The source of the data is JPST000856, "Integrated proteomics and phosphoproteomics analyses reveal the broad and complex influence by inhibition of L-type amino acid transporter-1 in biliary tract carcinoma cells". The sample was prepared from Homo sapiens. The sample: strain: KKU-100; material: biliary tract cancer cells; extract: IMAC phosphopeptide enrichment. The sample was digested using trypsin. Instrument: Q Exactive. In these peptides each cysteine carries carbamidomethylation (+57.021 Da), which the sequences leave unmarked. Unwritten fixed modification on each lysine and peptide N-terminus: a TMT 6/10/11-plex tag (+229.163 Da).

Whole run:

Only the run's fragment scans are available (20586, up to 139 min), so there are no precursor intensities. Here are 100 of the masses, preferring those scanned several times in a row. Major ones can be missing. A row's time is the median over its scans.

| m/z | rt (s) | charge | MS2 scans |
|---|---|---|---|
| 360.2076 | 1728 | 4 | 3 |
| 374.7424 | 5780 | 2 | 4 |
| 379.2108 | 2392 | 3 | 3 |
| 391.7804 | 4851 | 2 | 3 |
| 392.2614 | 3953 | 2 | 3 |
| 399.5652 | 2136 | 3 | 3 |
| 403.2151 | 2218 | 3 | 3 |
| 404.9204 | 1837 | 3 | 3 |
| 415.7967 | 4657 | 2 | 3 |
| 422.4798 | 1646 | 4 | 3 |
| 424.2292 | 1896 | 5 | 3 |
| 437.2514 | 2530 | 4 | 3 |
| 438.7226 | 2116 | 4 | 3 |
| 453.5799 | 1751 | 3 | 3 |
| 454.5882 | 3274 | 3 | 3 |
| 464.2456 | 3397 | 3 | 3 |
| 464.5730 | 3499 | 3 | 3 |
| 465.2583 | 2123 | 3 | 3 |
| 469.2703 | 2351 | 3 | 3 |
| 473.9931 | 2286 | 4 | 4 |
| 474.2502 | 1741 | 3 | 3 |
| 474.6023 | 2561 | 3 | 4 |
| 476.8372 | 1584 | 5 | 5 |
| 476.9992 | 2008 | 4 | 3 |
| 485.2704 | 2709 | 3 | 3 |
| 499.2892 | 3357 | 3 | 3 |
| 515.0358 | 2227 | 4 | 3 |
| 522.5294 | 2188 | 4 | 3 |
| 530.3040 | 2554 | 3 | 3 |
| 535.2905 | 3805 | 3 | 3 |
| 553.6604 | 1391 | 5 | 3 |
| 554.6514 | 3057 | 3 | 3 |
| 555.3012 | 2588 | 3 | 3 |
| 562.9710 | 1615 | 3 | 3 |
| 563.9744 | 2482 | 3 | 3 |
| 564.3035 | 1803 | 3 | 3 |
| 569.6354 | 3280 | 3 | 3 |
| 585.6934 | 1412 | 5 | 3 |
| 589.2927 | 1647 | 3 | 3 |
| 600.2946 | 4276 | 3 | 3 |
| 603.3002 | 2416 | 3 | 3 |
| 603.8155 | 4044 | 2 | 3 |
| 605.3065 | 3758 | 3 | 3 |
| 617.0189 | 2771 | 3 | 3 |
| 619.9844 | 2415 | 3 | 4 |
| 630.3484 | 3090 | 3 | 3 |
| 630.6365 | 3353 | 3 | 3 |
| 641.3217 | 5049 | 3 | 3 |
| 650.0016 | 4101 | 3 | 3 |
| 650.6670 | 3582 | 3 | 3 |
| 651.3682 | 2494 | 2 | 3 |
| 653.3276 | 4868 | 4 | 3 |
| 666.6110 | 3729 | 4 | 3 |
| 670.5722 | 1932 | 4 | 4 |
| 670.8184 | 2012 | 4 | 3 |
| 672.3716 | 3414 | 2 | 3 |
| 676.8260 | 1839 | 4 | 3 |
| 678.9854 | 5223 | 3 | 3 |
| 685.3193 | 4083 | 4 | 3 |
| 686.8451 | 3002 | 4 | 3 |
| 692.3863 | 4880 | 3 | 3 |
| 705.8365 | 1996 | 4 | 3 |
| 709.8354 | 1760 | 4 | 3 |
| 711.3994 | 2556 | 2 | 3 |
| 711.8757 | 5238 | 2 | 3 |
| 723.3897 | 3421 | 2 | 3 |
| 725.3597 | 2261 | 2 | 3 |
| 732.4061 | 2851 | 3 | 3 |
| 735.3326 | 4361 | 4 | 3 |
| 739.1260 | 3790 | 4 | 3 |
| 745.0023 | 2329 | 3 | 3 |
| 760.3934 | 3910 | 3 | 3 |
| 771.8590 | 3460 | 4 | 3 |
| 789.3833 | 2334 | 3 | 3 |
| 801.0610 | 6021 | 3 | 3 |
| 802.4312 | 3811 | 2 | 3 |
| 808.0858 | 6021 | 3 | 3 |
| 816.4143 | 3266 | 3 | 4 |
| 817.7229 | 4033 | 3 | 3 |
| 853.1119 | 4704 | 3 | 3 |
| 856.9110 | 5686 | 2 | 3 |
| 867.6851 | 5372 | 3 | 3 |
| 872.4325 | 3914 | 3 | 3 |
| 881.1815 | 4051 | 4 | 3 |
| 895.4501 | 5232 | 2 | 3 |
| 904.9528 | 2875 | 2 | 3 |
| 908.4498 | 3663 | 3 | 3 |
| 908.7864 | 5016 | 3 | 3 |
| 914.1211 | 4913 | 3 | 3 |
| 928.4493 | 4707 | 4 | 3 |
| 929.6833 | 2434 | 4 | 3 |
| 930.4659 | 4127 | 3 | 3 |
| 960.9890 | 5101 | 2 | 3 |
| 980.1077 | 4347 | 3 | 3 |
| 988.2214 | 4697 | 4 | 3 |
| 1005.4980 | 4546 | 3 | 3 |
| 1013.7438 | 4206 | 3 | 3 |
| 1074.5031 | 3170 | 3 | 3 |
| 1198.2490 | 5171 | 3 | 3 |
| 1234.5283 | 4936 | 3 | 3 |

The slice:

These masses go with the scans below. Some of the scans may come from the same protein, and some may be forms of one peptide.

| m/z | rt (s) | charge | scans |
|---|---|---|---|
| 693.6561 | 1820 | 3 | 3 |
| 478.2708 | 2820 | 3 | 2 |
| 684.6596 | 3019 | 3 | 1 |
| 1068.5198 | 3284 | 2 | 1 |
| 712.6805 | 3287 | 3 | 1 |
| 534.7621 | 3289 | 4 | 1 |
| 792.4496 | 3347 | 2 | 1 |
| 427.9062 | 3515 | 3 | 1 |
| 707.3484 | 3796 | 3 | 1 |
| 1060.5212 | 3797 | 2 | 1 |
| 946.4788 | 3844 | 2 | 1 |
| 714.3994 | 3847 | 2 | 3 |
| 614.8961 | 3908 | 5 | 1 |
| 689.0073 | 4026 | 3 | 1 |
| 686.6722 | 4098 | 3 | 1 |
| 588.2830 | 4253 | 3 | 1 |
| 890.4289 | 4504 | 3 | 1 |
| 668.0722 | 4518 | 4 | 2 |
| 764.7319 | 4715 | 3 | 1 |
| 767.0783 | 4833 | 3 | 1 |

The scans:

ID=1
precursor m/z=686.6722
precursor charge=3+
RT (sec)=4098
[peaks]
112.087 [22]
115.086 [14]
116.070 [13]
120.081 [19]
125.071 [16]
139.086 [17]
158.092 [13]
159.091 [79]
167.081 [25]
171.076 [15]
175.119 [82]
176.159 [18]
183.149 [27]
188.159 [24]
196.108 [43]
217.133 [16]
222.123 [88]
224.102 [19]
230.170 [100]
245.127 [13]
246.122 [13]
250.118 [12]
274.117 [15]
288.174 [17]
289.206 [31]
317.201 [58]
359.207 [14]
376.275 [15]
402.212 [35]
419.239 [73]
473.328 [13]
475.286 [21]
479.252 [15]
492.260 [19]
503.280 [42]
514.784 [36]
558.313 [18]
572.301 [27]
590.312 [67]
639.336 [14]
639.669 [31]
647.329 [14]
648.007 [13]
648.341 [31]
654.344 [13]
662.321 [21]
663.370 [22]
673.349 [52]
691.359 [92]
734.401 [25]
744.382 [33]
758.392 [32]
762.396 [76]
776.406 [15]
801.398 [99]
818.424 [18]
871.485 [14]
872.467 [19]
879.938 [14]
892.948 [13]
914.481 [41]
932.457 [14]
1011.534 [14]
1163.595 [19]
Likeliest peptide: SWSTATS[Phospho]PLGGERPFR
Confidence in the match: 85%
Competing matches: SWSTAT[Phospho]SPLGGERPFR 10%
These differ only in where the modification sits.
Peak identities under the best match: y1+ +R (175.119); y3+ +PF (419.239); y4++ +R (288.174); y7+ +GGE (818.424); y9++ +PL (514.784); b1+ +S (317.201); b2+ +W (503.280); b3+ +S (590.312); b4+ +T (691.359); b5+ +A (762.396); y1-NH3+ (158.092); y3-NH3+ (402.212); y4-NH3+ (558.313); y7-NH3+ (801.398); y8-NH3+ (914.481); y9-NH3+ (1011.534); b3-H2O+ (572.301); b4-H2O+ (673.349); b5-H2O+ (744.382); b7-H3PO4+ (932.457); a1+ (289.206); a2+ (475.286); a5+ (734.401); PF-CO internal (217.133); PF internal (245.127); WS-CO internal (246.122); WS internal (274.117); immonium R-NH3 (112.087); immonium F (120.081); immonium W (159.091); intact tag (230.170)

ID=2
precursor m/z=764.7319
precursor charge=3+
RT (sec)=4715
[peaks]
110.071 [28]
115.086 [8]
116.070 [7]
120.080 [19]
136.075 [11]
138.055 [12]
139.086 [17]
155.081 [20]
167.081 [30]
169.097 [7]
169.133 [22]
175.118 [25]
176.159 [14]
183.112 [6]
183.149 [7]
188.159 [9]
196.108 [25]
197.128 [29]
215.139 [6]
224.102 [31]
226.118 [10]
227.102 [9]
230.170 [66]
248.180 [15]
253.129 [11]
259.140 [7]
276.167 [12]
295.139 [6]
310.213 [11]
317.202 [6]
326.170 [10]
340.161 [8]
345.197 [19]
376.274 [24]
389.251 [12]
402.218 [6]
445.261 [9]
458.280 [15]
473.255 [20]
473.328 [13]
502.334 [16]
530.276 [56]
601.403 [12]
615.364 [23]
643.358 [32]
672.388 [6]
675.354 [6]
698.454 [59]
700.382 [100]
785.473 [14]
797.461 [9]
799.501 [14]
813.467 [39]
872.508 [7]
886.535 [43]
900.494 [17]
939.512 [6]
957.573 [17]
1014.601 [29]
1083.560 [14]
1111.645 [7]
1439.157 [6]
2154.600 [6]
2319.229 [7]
Likeliest peptide: DGAGLGLSGGS[Phospho]PGASTPVLLTR
Confidence in the match: 98%
Competing matches: nothing close
Peak identities: y1+ +R (175.118); y2+ +T (276.167); y3+ +L (389.251); y4+ +L (502.334); y5+ +V (601.403); y6+ +P (698.454); y7+ +T (799.501); y8+ +S (886.535); y9+ +A (957.573); y10+ +G (1014.601); y11+ +P (1111.645); b1+ +D (345.197); b2+ +G (402.218); b3+ +A (473.255); b4+ +G (530.276); b5+ +L (643.358); b6+ +G (700.382); b7+ +L (813.467); b8+ +S (900.494); y2-NH3+ (259.140); b9-H2O+ (939.512); b11-H3PO4+ (1083.560); a1+ (317.202); a3+ (445.261); a5+ (615.364); a6+ (672.388); a7+ (785.473); a8+ (872.508); PG internal (155.081); PV-CO internal (169.133); PV internal (197.128); LT internal (215.139); PGA internal (226.118); PVL internal (310.213); intact tag (230.170)

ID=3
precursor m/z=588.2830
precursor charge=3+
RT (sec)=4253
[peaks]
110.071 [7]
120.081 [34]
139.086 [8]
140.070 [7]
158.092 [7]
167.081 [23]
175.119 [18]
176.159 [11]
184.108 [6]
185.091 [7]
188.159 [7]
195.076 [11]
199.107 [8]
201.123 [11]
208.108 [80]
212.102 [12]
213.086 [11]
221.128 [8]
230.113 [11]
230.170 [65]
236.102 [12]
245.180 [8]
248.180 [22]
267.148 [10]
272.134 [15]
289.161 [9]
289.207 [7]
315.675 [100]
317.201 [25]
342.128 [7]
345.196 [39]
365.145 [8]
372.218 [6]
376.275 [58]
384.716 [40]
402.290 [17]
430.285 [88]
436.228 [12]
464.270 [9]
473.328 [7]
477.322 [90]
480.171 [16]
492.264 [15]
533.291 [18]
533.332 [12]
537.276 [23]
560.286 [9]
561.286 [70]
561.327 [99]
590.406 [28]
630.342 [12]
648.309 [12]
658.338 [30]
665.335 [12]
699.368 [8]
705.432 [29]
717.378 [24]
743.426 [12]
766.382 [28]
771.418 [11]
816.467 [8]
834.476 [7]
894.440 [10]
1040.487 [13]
Likeliest peptide: DFS[Phospho]PLQTQTFNR
Confidence in the match: 99%
Competing matches: nothing close
Peak identities: y1+ +R (175.119); y2+ +N (289.161); y3+ +F (436.228); y4+ +T (537.276); y5+ +Q (665.335); y6+ +T (766.382); y7+ +Q (894.440); b1+ +D (345.196); b2+ +F (492.264); y1-NH3+ (158.092); y2-NH3+ (272.134); y5-NH3+ (648.309); b3-H3PO4+ (561.286); b4-H3PO4+ (658.338); b5-H3PO4+ (771.418); a1+ (317.201); a2+ (464.270); immonium F (120.081); intact tag (230.170)

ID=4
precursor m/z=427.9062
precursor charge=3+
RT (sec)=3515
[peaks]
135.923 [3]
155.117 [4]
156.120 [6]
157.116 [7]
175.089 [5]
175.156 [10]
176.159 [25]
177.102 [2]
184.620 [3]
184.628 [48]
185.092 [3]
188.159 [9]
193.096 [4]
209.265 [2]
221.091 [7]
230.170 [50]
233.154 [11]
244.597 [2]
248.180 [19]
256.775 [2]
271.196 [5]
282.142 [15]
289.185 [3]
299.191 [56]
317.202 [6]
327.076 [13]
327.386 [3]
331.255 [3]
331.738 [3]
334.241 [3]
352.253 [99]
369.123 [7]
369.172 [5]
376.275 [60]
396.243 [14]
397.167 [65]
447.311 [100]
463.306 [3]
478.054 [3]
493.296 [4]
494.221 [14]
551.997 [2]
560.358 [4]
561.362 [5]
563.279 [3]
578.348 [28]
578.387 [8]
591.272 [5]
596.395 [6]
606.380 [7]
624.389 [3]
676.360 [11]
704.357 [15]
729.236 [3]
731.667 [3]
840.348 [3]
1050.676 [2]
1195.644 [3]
Likeliest peptide: S[Phospho]PPLMAK
Confidence in the match: 99%
Competing matches: nothing close
Peak identities: y1+ +K (376.275); y2+ +A (447.311); y3+ +M (578.348); b1+ +S[Phospho] (397.167); b2+ +P (494.221); b3+ +P (591.272); b4+ +L (704.357); b2-H3PO4+ (396.243); b3-H3PO4+ (493.296); b4-H3PO4+ (606.380); a1+ (369.172); a3+ (563.279); a4+ (676.360); intact tag (230.170)

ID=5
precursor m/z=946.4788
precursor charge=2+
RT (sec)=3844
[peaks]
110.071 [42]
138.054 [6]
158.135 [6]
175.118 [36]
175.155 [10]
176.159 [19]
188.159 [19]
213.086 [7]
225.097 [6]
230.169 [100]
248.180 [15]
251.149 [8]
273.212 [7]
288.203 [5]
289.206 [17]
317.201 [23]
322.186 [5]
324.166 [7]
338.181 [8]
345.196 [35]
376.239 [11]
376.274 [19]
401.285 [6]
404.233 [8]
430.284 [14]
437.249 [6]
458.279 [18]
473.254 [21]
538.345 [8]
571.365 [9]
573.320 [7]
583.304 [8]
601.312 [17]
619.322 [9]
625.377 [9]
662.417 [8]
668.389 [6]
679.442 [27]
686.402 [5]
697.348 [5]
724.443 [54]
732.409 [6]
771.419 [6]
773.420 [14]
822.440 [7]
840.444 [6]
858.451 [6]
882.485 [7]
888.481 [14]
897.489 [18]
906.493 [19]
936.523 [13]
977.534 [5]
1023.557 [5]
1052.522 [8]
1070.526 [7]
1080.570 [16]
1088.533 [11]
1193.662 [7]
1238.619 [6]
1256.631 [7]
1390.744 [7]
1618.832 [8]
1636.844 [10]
Likeliest peptide: SSS[Phospho]QLGSPDVSHLIR
Confidence in the match: 95%
Competing matches: nothing close
Peak identities: y1+ +R (175.118); y2+ +I (288.203); y3+ +L (401.285); y4+ +H (538.345); y5+ +S (625.377); y6+ +V (724.443); y8+ +PD (936.523); y9+ +S (1023.557); y10+ +G (1080.570); y11+ +L (1193.662); b1+ +S (317.201); b2+ +S (404.233); y7-NH3+ (822.440); y13-H3PO4+ (1390.744); b3-H3PO4+ (473.254); b4-H3PO4+ (601.312); b6-H3PO4+ (771.419); b7-H3PO4+ (858.451); b9-H3PO4+ (1070.526); b11-H3PO4+ (1256.631); b12-H3PO4++ (697.348); a1+ (289.206); a2+ (376.239); prec-H3PO4++ (897.489); PD internal (213.086); SH internal (225.097); HL internal (251.149); VSH internal (324.166); SHL internal (338.181); VSHL internal (437.249); immonium H (110.071); intact tag (230.169)

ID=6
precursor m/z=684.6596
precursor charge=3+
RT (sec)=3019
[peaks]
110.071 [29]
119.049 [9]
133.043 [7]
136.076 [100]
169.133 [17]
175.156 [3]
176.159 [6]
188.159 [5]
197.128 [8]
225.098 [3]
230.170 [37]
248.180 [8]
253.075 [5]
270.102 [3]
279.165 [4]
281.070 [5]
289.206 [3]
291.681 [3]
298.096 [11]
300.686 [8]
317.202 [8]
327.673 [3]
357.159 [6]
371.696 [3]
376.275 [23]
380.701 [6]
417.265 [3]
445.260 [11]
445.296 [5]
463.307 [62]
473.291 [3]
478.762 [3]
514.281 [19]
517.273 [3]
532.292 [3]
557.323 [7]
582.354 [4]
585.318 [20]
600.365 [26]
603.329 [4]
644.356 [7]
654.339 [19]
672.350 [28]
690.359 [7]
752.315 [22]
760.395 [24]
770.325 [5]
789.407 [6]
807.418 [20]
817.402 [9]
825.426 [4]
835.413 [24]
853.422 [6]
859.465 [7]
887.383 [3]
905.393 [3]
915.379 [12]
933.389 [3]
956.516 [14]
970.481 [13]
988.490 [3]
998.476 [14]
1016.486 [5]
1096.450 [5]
Likeliest peptide: SQSAS[Phospho]YYPVCHSK
Confidence in the match: 50%
Competing matches: SQS[Phospho]ASYYPVCHSK 45%
These differ only in where the modification sits.
Peak identities under the best match: y1+ +K (376.275); y2+ +S (463.307); y3+ +H (600.365); y3++ (300.686); y4+ +C (760.395); y4++ (380.701); y5+ +V (859.465); y6+ +P (956.516); y6++ (478.762); b1+ +S (317.202); b2+ +Q (445.260); b3+ +S (532.292); b4+ +A (603.329); b5+ +S[Phospho] (770.325); b6+ +Y (933.389); b7+ +Y (1096.450); y2-H2O+ (445.296); y3-H2O+ (582.354); y3-H2O++ (291.681); y4-H2O++ (371.696); b3-H2O+ (514.281); b4-H2O+ (585.318); b5-H3PO4+ (672.350); b5-H2O+ (752.315); b6-H3PO4+ (835.413); b6-H2O+ (915.379); b7-H3PO4+ (998.476); a1+ (289.206); a2+ (417.265); a6+ (905.393); PV-CO internal (169.133); PV internal (197.128); HS internal (225.098); CH-CO internal (270.102); CH internal (298.096); PVC internal (357.159); immonium H (110.071); immonium C(cam) (133.043); immonium Y (136.076); intact tag (230.170)

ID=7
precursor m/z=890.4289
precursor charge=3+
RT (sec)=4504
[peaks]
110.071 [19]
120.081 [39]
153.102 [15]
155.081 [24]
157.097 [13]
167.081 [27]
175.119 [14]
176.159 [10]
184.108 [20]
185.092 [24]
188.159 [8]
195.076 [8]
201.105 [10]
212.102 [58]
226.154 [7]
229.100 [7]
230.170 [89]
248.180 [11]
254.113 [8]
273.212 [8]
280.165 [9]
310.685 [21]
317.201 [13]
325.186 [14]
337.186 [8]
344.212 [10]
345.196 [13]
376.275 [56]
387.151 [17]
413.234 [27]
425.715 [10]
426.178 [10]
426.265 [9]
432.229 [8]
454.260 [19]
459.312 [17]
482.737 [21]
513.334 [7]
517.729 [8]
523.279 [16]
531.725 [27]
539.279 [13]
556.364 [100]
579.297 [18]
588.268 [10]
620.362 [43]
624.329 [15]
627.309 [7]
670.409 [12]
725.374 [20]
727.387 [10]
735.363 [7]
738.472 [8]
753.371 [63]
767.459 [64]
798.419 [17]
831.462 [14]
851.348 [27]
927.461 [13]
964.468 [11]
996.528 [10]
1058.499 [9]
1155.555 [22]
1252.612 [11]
Likeliest peptide: SHS[Phospho]TEPNLSSFLNDPNPM[Oxidation]K
Confidence in the match: 85%
Competing matches: SHST[Phospho]EPNLSSFLNDPNPM[Oxidation]K 10%
These differ only in where the modification sits.
Peak identities under the best match: y1+ +K (376.275); y3+ +PM[Oxidation] (620.362); y3++ (310.685); y5+ +PN (831.462); b1+ +S (317.201); b2+ +H (454.260); b5+ +S[Phospho]TE (851.348); b5++ (426.178); b7++ +PN (531.725); b8++ +L (588.268); y2-CH4SO+ (459.312); y3-CH4SO+ (556.364); y4-CH4SO+ (670.409); y5-CH4SO+ (767.459); y7-CH4SO+ (996.528); b3-H3PO4+ (523.279); b4-H3PO4+ (624.329); b5-H3PO4+ (753.371); b6-H3PO4++ (425.715); b7-H3PO4+ (964.468); b7-H3PO4++ (482.737); b8-H3PO4++ (539.279); a2+ (426.265); PNL internal (325.186); immonium H (110.071); immonium F (120.081); intact tag (230.170)

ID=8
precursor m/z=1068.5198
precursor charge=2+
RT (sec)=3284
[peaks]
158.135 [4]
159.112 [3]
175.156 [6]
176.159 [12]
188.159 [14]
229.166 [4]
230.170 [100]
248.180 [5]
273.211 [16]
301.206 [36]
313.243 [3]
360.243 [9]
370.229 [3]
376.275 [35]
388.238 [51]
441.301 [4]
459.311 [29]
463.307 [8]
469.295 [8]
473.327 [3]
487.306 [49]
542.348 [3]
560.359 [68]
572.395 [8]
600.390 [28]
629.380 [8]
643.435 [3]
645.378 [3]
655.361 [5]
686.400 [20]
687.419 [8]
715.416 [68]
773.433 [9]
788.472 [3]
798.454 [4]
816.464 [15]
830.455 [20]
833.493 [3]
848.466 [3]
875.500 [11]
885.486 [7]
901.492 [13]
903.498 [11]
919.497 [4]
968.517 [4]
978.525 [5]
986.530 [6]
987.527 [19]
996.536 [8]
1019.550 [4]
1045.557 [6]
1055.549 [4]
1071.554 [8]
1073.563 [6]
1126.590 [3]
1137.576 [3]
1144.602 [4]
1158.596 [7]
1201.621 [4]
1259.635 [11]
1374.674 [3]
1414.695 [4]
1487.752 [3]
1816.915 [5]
Likeliest peptide: ASVLDTSM[Oxidation]SAGSGS[Phospho]PSK
Confidence in the match: 98%
Competing matches: nothing close
Peak identities: y1+ +K (376.275); y2+ +S (463.307); y3+ +P (560.359); b1+ +A (301.206); b2+ +S (388.238); b3+ +V (487.306); b4+ +L (600.390); b5+ +D (715.416); b6+ +T (816.464); b7+ +S (903.498); y3-H2O+ (542.348); y4-H3PO4+ (629.380); y5-H3PO4+ (686.400); y6-H3PO4+ (773.433); y7-H3PO4+ (830.455); y8-H3PO4+ (901.492); b2-H2O+ (370.229); b3-H2O+ (469.295); b6-H2O+ (798.454); b7-H2O+ (885.486); b8-CH4SO+ (986.530); b9-CH4SO+ (1073.563); b10-CH4SO+ (1144.602); b11-CH4SO+ (1201.621); a1+ (273.211); a2+ (360.243); a3+ (459.311); a4+ (572.395); a5+ (687.419); a6+ (788.472); a7+ (875.500); intact tag (230.170)

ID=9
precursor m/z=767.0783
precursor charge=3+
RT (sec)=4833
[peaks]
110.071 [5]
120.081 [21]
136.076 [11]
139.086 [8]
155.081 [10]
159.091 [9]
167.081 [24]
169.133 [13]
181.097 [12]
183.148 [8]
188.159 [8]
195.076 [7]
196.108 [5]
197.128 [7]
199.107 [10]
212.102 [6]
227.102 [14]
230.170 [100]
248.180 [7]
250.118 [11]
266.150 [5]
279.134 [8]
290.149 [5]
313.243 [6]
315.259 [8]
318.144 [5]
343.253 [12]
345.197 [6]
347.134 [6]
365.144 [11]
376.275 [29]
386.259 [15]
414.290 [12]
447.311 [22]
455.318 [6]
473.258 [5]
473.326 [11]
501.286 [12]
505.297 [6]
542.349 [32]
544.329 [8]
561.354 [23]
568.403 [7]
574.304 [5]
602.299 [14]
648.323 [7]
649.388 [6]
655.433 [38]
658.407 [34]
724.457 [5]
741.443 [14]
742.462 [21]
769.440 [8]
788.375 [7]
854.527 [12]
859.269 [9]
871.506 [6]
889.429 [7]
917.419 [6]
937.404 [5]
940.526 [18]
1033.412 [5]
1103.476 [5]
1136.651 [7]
Likeliest peptide: IAQLSES[Phospho]PVILT[Phospho]PNAK
Confidence in the match: 99%
Competing matches: nothing close
Peak identities: y1+ +K (376.275); y2+ +A (447.311); y3+ +N (561.354); y4+ +P (658.407); b1+ +I (343.253); b2+ +A (414.290); b3+ +Q (542.349); b4+ +L (655.433); b5+ +S (742.462); b6+ +E (871.506); y3-NH3+ (544.329); y5-H3PO4+ (741.443); y6-H3PO4+ (854.527); b5-H2O+ (724.457); b7-H3PO4+ (940.526); b9-H3PO4+ (1136.651); a1+ (315.259); intact tag (230.170)

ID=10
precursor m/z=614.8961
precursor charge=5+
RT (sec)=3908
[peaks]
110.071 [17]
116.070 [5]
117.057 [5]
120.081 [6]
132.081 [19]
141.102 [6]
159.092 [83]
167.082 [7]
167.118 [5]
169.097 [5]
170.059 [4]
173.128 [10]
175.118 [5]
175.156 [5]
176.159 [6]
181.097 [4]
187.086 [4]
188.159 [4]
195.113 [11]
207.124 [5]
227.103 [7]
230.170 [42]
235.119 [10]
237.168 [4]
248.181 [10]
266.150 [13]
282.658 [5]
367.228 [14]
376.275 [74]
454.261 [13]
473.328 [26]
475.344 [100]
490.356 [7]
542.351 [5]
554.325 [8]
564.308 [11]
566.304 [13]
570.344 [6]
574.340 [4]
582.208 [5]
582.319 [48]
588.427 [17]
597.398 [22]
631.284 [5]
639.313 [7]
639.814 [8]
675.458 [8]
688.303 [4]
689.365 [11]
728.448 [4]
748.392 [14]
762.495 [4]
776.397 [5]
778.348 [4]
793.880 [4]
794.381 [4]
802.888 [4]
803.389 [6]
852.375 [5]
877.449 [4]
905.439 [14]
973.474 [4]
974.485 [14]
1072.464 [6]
Likeliest peptide: HSQPS[Phospho]PEPHS[Phospho]PTEPPAWGSSIVK
Confidence in the match: 98%
Competing matches: nothing close
Peak identities: y1+ +K (376.275); y2+ +V (475.344); y3+ +I (588.427); y4+ +S (675.458); y5+ +S (762.495); b1+ +H (367.228); b2+ +S (454.261); b3+ +Q (582.319); b7+ (1072.464); b3-H2O+ (564.308); b3-H2O++ (282.658); b5-H3PO4+ (748.392); b7-H3PO4+ (974.485); b10-H3PO4++ (688.303); a3+ (554.325); PA-CO internal (141.102); PP-CO internal (167.118); PA internal (169.097); PP internal (195.113); PH-CO internal (207.124); PE internal (227.103); PH internal (235.119); PPA internal (266.150); immonium H (110.071); immonium W (159.092); intact tag (230.170)

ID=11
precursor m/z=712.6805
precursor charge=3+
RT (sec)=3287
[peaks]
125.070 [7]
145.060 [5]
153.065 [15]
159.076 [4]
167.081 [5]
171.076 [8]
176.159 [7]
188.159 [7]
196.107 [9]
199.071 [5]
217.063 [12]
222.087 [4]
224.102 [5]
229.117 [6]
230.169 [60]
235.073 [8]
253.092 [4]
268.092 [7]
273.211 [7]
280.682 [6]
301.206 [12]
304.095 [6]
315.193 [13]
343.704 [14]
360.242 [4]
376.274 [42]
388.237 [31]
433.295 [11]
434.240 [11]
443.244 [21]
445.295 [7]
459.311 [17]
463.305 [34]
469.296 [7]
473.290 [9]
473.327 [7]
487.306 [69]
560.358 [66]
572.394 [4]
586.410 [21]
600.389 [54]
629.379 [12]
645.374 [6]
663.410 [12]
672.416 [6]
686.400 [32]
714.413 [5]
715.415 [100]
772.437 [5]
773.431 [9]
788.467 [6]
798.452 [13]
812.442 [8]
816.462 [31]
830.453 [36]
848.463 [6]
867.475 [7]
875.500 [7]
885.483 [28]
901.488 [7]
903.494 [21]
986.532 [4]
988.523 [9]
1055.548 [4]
Same neutral mass as scan 8, in a different charge state and at about the same time. Shared peaks include that scan's b3+, b4+, b5+, b6+, b7+, y1+, y2+ and y3+.
Likeliest peptide: ASVLDTSM[Oxidation]SAGSGS[Phospho]PSK
Confidence in the match: 99%
Competing matches: nothing close
Peak identities: y1+ +K (376.274); y2+ +S (463.305); y3+ +P (560.358); y3++ (280.682); b1+ +A (301.206); b2+ +S (388.237); b3+ +V (487.306); b4+ +L (600.389); b5+ +D (715.415); b6+ +T (816.462); b7+ +S (903.494); y2-H2O+ (445.295); y4-H3PO4+ (629.379); y4-H3PO4++ (315.193); y5-H3PO4+ (686.400); y5-H3PO4++ (343.704); y6-H3PO4+ (773.431); y7-H3PO4+ (830.453); y8-H3PO4+ (901.488); y9-H3PO4+ (988.523); b3-H2O+ (469.296); b6-H2O+ (798.452); b7-H2O+ (885.483); b8-CH4SO+ (986.532); a1+ (273.211); a2+ (360.242); a3+ (459.311); a4+ (572.394); a6+ (788.467); a7+ (875.500); GS internal (145.060); SA internal (159.076); SM[Oxidation]-H2O internal (217.063); LD internal (229.117); SM[Oxidation] internal (235.073); intact tag (230.169)

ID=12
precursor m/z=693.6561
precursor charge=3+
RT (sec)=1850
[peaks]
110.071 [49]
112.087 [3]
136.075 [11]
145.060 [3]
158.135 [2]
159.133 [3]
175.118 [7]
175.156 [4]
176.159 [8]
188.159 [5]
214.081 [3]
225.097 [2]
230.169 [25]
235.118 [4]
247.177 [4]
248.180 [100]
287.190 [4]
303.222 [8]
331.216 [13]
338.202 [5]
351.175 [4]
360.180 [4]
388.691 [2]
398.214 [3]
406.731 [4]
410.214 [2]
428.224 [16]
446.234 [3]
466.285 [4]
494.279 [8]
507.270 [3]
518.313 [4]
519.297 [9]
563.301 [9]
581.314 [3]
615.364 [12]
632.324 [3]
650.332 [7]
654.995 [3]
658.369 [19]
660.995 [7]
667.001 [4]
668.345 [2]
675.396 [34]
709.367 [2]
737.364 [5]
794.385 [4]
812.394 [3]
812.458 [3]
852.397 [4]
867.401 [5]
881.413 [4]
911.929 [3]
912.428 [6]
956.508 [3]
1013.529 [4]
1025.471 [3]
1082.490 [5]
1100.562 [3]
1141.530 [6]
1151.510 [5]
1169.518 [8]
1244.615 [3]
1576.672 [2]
Likeliest peptide: unassigned

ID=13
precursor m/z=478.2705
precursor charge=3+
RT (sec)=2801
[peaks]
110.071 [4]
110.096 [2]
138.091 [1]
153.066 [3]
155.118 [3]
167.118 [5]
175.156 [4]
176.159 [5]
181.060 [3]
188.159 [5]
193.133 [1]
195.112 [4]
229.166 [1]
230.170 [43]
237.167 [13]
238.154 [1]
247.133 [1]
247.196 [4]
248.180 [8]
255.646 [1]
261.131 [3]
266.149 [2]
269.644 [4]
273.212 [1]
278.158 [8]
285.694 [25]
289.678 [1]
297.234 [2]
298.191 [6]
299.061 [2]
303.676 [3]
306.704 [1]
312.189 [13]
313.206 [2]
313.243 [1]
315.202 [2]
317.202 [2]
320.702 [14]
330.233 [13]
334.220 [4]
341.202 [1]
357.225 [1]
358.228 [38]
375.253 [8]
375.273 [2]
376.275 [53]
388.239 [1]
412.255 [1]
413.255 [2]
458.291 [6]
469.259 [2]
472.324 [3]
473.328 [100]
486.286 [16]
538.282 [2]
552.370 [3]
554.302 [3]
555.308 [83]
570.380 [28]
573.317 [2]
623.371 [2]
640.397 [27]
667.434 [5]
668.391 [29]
Likeliest peptide: QQS[Phospho]LPPPK
Confidence in the match: 99%
Competing matches: nothing close
Peak identities: y1+ +K (376.275); y2+ +P (473.328); y2++ (237.167); y3+ +P (570.380); y3++ (285.694); y4+ +P (667.434); y4++ (334.220); b1+ +Q (358.228); b2+ +Q (486.286); y3-H2O+ (552.370); b2-NH3+ (469.259); b3-H3PO4+ (555.308); b4-H3PO4+ (668.391); a1+ (330.233); a2+ (458.291); PP-CO internal (167.118); PP internal (195.112); intact tag (230.170)

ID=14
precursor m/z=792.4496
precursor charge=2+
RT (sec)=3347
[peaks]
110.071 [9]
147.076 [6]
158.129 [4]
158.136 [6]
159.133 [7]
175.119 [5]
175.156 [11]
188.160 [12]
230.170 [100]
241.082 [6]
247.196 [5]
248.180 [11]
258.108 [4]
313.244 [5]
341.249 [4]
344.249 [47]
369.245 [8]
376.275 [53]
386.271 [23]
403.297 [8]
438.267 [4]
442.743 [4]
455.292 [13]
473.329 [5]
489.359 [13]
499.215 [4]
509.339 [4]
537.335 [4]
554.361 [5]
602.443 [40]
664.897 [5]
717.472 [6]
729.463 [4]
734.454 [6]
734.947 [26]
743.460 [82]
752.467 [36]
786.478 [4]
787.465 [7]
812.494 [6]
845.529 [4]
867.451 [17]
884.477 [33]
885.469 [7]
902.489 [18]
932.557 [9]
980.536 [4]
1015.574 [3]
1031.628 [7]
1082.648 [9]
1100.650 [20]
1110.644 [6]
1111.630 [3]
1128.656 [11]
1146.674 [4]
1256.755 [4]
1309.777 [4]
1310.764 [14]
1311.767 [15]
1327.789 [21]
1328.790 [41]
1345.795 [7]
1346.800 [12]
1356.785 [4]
Likeliest peptide: RS[Phospho]VSQDLIK
Confidence in the match: 98%
Competing matches: nothing close
Peak identities: y1+ +K (376.275); y2+ +I (489.359); y3+ +L (602.443); y4+ +D (717.472); y5+ +Q (845.529); y6+ +S (932.557); y7+ +V (1031.628); b1+ +R (386.271); y8-H3PO4+ (1100.650); b2-H3PO4+ (455.292); b3-H3PO4+ (554.361); b6-H3PO4+ (884.477); b6-H3PO4++ (442.743); b8-H3PO4+ (1110.644); prec-H3PO4++ (743.460); intact tag (230.170)

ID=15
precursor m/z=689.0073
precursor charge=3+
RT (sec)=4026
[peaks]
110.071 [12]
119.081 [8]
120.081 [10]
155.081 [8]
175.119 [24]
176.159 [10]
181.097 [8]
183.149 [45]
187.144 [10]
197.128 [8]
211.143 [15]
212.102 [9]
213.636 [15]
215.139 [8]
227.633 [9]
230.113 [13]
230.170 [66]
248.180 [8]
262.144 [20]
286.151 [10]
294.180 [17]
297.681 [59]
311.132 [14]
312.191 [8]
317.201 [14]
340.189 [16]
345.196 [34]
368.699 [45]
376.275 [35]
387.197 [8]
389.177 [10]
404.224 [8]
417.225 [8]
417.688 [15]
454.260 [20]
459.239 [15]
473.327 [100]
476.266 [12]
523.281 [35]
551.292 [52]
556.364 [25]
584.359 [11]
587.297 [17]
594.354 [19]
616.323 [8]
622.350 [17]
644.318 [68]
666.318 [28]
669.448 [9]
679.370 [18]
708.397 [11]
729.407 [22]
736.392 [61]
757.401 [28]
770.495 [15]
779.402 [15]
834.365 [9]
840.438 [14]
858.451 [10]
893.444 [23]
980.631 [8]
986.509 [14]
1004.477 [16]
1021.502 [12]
Likeliest peptide: SHS[Phospho]VGGPLQNIDFTQR
Confidence in the match: 99%
Competing matches: nothing close
Peak identities: y1+ +R (175.119); y3+ +TQ (404.224); y4+ +F (551.292); y5+ +D (666.318); y6+ +I (779.402); y7+ +N (893.444); y8+ +Q (1021.502); y10++ +PL (616.323); b1+ +S (317.201); b2+ +H (454.260); b2++ (227.633); b3++ +S[Phospho] (311.132); b5++ +VG (389.177); b6+ +G (834.365); b6++ (417.688); y2-NH3+ (286.151); y3-NH3+ (387.197); y8-NH3+ (1004.477); b3-H3PO4+ (523.281); b3-H3PO4++ (262.144); b4-H3PO4+ (622.350); b5-H3PO4+ (679.370); b5-H3PO4++ (340.189); b6-H3PO4+ (736.392); b6-H3PO4++ (368.699); b7-H3PO4++ (417.225); GP internal (155.081); PL-CO internal (183.149); PL internal (211.143); GGP internal (212.102); TQ internal (230.113); immonium H (110.071); immonium F (120.081); intact tag (230.170)

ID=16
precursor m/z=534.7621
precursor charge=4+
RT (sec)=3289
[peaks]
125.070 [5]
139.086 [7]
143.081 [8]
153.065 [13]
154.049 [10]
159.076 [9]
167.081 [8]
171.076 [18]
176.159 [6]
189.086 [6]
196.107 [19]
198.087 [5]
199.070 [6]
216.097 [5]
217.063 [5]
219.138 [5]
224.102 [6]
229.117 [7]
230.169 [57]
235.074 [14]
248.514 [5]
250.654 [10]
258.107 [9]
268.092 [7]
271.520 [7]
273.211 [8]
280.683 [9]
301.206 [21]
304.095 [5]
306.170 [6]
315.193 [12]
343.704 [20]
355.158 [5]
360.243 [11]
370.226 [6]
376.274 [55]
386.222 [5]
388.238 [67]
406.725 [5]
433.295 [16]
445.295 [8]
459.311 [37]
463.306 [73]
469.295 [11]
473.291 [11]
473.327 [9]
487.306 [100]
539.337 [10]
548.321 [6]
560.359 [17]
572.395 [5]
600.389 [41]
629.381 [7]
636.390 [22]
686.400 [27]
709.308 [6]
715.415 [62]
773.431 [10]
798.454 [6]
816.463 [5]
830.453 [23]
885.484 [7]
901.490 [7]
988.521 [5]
Same neutral mass as scan 11, in a different charge state and at about the same time. The peaks in common include that scan's b3+, b4+, b5+, b6+, y1+, y2+, y3+ and y3++.
Likeliest peptide: ASVLDTSM[Oxidation]SAGSGS[Phospho]PSK
Confidence in the match: 99%
Competing matches: nothing close
Peak identities: y1+ +K (376.274); y2+ +S (463.306); y3+ +P (560.359); y3++ (280.683); b1+ +A (301.206); b2+ +S (388.238); b3+ +V (487.306); b4+ +L (600.389); b5+ +D (715.415); b6+ +T (816.463); y2-H2O+ (445.295); y4-H3PO4+ (629.381); y4-H3PO4++ (315.193); y5-H3PO4+ (686.400); y5-H3PO4++ (343.704); y6-H3PO4+ (773.431); y7-H3PO4+ (830.453); y8-H3PO4+ (901.490); y9-H3PO4+ (988.521); b2-H2O+ (370.226); b3-H2O+ (469.295); b6-H2O+ (798.454); b7-H2O+ (885.484); a1+ (273.211); a2+ (360.243); a3+ (459.311); a4+ (572.395); SA internal (159.076); TS-H2O internal (171.076); TS internal (189.086); SAG-H2O internal (198.087); SAG internal (216.097); SM[Oxidation]-H2O internal (217.063); LD internal (229.117); SM[Oxidation] internal (235.074); intact tag (230.169)

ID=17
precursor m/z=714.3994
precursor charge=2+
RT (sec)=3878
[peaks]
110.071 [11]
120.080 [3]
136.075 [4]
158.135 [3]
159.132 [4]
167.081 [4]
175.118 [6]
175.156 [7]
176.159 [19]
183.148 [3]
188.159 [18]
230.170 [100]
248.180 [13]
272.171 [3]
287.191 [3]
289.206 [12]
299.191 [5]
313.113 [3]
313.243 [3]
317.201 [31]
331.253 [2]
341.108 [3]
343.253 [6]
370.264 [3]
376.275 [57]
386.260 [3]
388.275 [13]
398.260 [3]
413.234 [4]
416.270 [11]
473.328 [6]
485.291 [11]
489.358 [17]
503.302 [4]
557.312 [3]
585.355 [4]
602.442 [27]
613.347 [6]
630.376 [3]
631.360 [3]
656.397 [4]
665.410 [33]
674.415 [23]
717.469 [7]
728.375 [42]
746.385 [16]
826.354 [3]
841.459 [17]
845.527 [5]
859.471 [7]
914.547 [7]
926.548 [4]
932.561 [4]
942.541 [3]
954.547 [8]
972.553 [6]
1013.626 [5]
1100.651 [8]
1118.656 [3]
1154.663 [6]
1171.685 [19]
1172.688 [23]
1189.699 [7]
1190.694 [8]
Relative to scan 14, the neutral mass is about 156.10 Da lighter. The peaks in common include scan 14's y1+, y2+, y3+, y4+ and y5+.
Likeliest peptide: SVS[Phospho]QDLIK
Confidence in the match: 99%
Competing matches: nothing close
Peak identities: y1+ +K (376.275); y2+ +I (489.358); y3+ +L (602.442); y4+ +D (717.469); y5+ +Q (845.527); b1+ +S (317.201); b2+ +V (416.270); b5+ +S[Phospho]QD (826.354); y6-H3PO4+ (914.547); b2-H2O+ (398.260); b3-H3PO4+ (485.291); b4-H3PO4+ (613.347); b5-H3PO4+ (728.375); b6-H3PO4+ (841.459); b7-H3PO4+ (954.547); a1+ (289.206); a2+ (388.275); prec-H3PO4++ (665.410); intact tag (230.170)

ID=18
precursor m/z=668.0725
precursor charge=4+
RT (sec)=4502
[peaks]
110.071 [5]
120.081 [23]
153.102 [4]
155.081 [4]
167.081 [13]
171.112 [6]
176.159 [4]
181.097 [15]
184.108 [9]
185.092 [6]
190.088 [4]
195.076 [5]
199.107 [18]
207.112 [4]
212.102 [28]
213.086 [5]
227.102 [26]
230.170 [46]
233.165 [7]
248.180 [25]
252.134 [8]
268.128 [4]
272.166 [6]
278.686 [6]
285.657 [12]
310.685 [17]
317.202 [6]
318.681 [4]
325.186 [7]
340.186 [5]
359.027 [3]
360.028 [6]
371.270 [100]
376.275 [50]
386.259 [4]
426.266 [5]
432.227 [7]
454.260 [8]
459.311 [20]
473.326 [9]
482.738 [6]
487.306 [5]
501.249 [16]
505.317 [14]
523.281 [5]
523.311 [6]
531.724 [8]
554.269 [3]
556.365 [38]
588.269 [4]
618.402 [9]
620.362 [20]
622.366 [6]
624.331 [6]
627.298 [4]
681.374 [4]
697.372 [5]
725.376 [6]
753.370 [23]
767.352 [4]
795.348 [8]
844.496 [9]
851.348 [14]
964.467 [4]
The same neutral mass as scan 7, at another charge and at about the same time. Recurring here: that scan's b1+, b2+, b5+, b7++, b8++, y1+, y3+ and y3++.
Likeliest peptide: SHS[Phospho]TEPNLSSFLNDPNPM[Oxidation]K
Confidence in the match: 85%
Competing matches: SHST[Phospho]EPNLSSFLNDPNPM[Oxidation]K 15%
These differ only in where the modification sits.
Peak identities under the best match: y1+ +K (376.275); y2+ +M[Oxidation] (523.311); y3+ +P (620.362); y3++ (310.685); b1+ +S (317.202); b2+ +H (454.260); b5+ +S[Phospho]TE (851.348); b7++ +PN (531.724); b8++ +L (588.269); y2-CH4SO+ (459.311); y3-CH4SO+ (556.365); y3-CH4SO++ (278.686); b3-H3PO4+ (523.281); b4-H3PO4+ (624.331); b5-H3PO4+ (753.370); b7-H3PO4+ (964.467); b7-H3PO4++ (482.738); a2+ (426.266); PNL internal (325.186); immonium H (110.071); immonium F (120.081); intact tag (230.170)

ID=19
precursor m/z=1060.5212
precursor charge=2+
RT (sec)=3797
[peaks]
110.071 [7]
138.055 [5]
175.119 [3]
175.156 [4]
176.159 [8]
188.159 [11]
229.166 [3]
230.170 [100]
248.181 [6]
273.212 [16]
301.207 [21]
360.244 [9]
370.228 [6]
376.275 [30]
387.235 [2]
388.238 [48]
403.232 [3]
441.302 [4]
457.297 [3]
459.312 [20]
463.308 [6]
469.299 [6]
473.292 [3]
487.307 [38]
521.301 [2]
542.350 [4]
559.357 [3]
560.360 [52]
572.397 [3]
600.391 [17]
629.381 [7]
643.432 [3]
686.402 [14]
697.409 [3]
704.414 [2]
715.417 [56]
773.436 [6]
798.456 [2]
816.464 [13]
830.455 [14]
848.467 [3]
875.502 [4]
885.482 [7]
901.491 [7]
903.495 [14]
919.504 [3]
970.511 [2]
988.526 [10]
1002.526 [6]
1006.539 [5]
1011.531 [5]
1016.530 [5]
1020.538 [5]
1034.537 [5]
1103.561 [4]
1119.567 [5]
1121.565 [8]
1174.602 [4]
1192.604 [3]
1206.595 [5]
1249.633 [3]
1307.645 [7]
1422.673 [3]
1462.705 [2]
Compared with scan 16, this peptide measures about 15.99 Da lighter. The peaks in common include scan 16's b2+, b3+, b4+, b5+, b6+, y1+, y2+ and y3+.
Likeliest peptide: ASVLDTSMSAGSGS[Phospho]PSK
Confidence in the match: 90%
Competing matches: ASVLDTSMSAGS[Phospho]GSPSK 10%
These differ only in where the modification sits.
Peak identities under the best match: y1+ +K (376.275); y2+ +S (463.308); y3+ +P (560.360); b1+ +A (301.207); b2+ +S (388.238); b3+ +V (487.307); b4+ +L (600.391); b5+ +D (715.417); b6+ +T (816.464); b7+ +S (903.495); b8+ +M (1034.537); b9+ +S (1121.565); b10+ +A (1192.604); b11+ +G (1249.633); y3-H2O+ (542.350); y4-H3PO4+ (629.381); y5-H3PO4+ (686.402); y6-H3PO4+ (773.436); y7-H3PO4+ (830.455); y8-H3PO4+ (901.491); y9-H3PO4+ (988.526); y10-H3PO4+ (1119.567); y11-H3PO4+ (1206.595); y12-H3PO4+ (1307.645); y13-H3PO4+ (1422.673); b2-H2O+ (370.228); b3-H2O+ (469.299); b5-H2O+ (697.409); b6-H2O+ (798.456); b7-H2O+ (885.482); b8-H2O+ (1016.530); b9-H2O+ (1103.561); b10-H2O+ (1174.602); b14-H3PO4+ (1462.705); a1+ (273.212); a2+ (360.244); a3+ (459.312); a4+ (572.397); a7+ (875.502); a8+ (1006.539); prec-H3PO4++ (1011.531); intact tag (230.170)

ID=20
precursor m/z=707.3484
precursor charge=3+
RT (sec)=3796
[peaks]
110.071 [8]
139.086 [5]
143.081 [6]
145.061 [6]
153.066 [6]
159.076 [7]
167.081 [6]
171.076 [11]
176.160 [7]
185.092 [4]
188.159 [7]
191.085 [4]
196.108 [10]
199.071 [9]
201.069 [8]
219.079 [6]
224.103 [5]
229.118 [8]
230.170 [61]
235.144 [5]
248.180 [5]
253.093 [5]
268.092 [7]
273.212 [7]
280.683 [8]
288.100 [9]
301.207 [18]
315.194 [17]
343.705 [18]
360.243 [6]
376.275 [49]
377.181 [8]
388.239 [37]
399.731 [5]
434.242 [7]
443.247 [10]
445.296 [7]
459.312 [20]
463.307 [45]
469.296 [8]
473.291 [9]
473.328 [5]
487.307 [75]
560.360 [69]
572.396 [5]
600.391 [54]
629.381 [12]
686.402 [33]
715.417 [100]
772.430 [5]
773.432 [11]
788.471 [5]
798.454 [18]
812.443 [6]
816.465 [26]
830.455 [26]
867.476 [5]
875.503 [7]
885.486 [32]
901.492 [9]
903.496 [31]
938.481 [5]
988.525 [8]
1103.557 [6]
The same neutral mass as scan 19, at another charge and at about the same time. Recurring here: scan 19's b3+, b4+, b5+, b6+, b7+, y1+, y2+ and y3+.
Likeliest peptide: ASVLDTSMSAGSGS[Phospho]PSK
Confidence in the match: 99%
Competing matches: nothing close
Peak identities: y1+ +K (376.275); y2+ +S (463.307); y3+ +P (560.360); y3++ (280.683); b1+ +A (301.207); b2+ +S (388.239); b3+ +V (487.307); b4+ +L (600.391); b5+ +D (715.417); b6+ +T (816.465); b7+ +S (903.496); y2-H2O+ (445.296); y4-H3PO4+ (629.381); y4-H3PO4++ (315.194); y5-H3PO4+ (686.402); y5-H3PO4++ (343.705); y6-H3PO4+ (773.432); y7-H3PO4+ (830.455); y8-H3PO4+ (901.492); y9-H3PO4+ (988.525); b3-H2O+ (469.296); b6-H2O+ (798.454); b7-H2O+ (885.486); b9-H2O+ (1103.557); a1+ (273.212); a2+ (360.243); a3+ (459.312); a4+ (572.396); a6+ (788.471); a7+ (875.503); GS internal (145.061); SA internal (159.076); PS-H2O internal (167.081); PS internal (185.092); SM-CO internal (191.085); SM-H2O internal (201.069); SM internal (219.079); LD internal (229.118); intact tag (230.170)

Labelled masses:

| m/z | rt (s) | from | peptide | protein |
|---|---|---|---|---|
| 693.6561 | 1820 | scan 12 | unknown | - |
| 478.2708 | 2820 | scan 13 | QQS[Phospho]LPPPK | LIMCH1 |
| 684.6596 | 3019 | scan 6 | SQSAS[Phospho]YYPVCHSK (site uncertain) | TANC2 |
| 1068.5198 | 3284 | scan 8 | ASVLDTSM[Oxidation]SAGSGS[Phospho]PSK | LIMCH1 |
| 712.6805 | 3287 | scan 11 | ASVLDTSM[Oxidation]SAGSGS[Phospho]PSK | LIMCH1 |
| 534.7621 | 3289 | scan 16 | ASVLDTSM[Oxidation]SAGSGS[Phospho]PSK | LIMCH1 |
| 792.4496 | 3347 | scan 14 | RS[Phospho]VSQDLIK | LIMCH1 |
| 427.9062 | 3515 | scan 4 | S[Phospho]PPLMAK | DENND4C |
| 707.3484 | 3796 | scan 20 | ASVLDTSMSAGSGS[Phospho]PSK | LIMCH1 |
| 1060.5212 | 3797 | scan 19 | ASVLDTSMSAGSGS[Phospho]PSK (site uncertain) | LIMCH1 |
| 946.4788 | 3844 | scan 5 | SSS[Phospho]QLGSPDVSHLIR | TANC2 |
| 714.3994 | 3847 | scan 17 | SVS[Phospho]QDLIK | LIMCH1 |
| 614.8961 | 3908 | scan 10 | HSQPS[Phospho]PEPHS[Phospho]PTEPPAWGSSIVK | DENND4C |
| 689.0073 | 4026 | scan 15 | SHS[Phospho]VGGPLQNIDFTQR | DENND4C |
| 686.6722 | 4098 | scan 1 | SWSTATS[Phospho]PLGGERPFR (site uncertain) | LIMCH1 |
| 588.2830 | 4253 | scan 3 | DFS[Phospho]PLQTQTFNR | ARHGAP11A |
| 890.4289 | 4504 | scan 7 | SHS[Phospho]TEPNLSSFLNDPNPM[Oxidation]K (site uncertain) | LIMCH1 |
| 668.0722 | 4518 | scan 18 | SHS[Phospho]TEPNLSSFLNDPNPM[Oxidation]K (site uncertain) | LIMCH1 |
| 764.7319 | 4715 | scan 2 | DGAGLGLSGGS[Phospho]PGASTPVLLTR | FHIP1B |
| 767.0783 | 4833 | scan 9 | IAQLSES[Phospho]PVILT[Phospho]PNAK | ARHGAP11A |

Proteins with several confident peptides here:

- Scans 1, 7, 8, 11, 13, 14, 16, 17, 18, 19 and 20: 6 peptides of LIM and calponin homology domains-containing protein 1 (LIMCH1, Q9UPQ0). These scans cover residues 297-312, 376-384, 469-487, 491-498 and 510-526 of its 1083 residues.
- Scans 3 and 9: 2 peptides of Rho GTPase-activating protein 11A (ARHGAP11A, Q6P4F7). These scans cover residues 312-327 and 673-684 of its 1023 residues.
- Scans 4, 10 and 15: 3 peptides of DENN domain-containing protein 4C (DENND4C, Q5VZ89). These scans cover residues 741-747, 964-986 and 1638-1653 of its 1909 residues.
- Scans 5 and 6: 2 peptides of Protein TANC2 (TANC2, Q9HCD6). These scans cover residues 1720-1732 and 1738-1752 of its 1990 residues.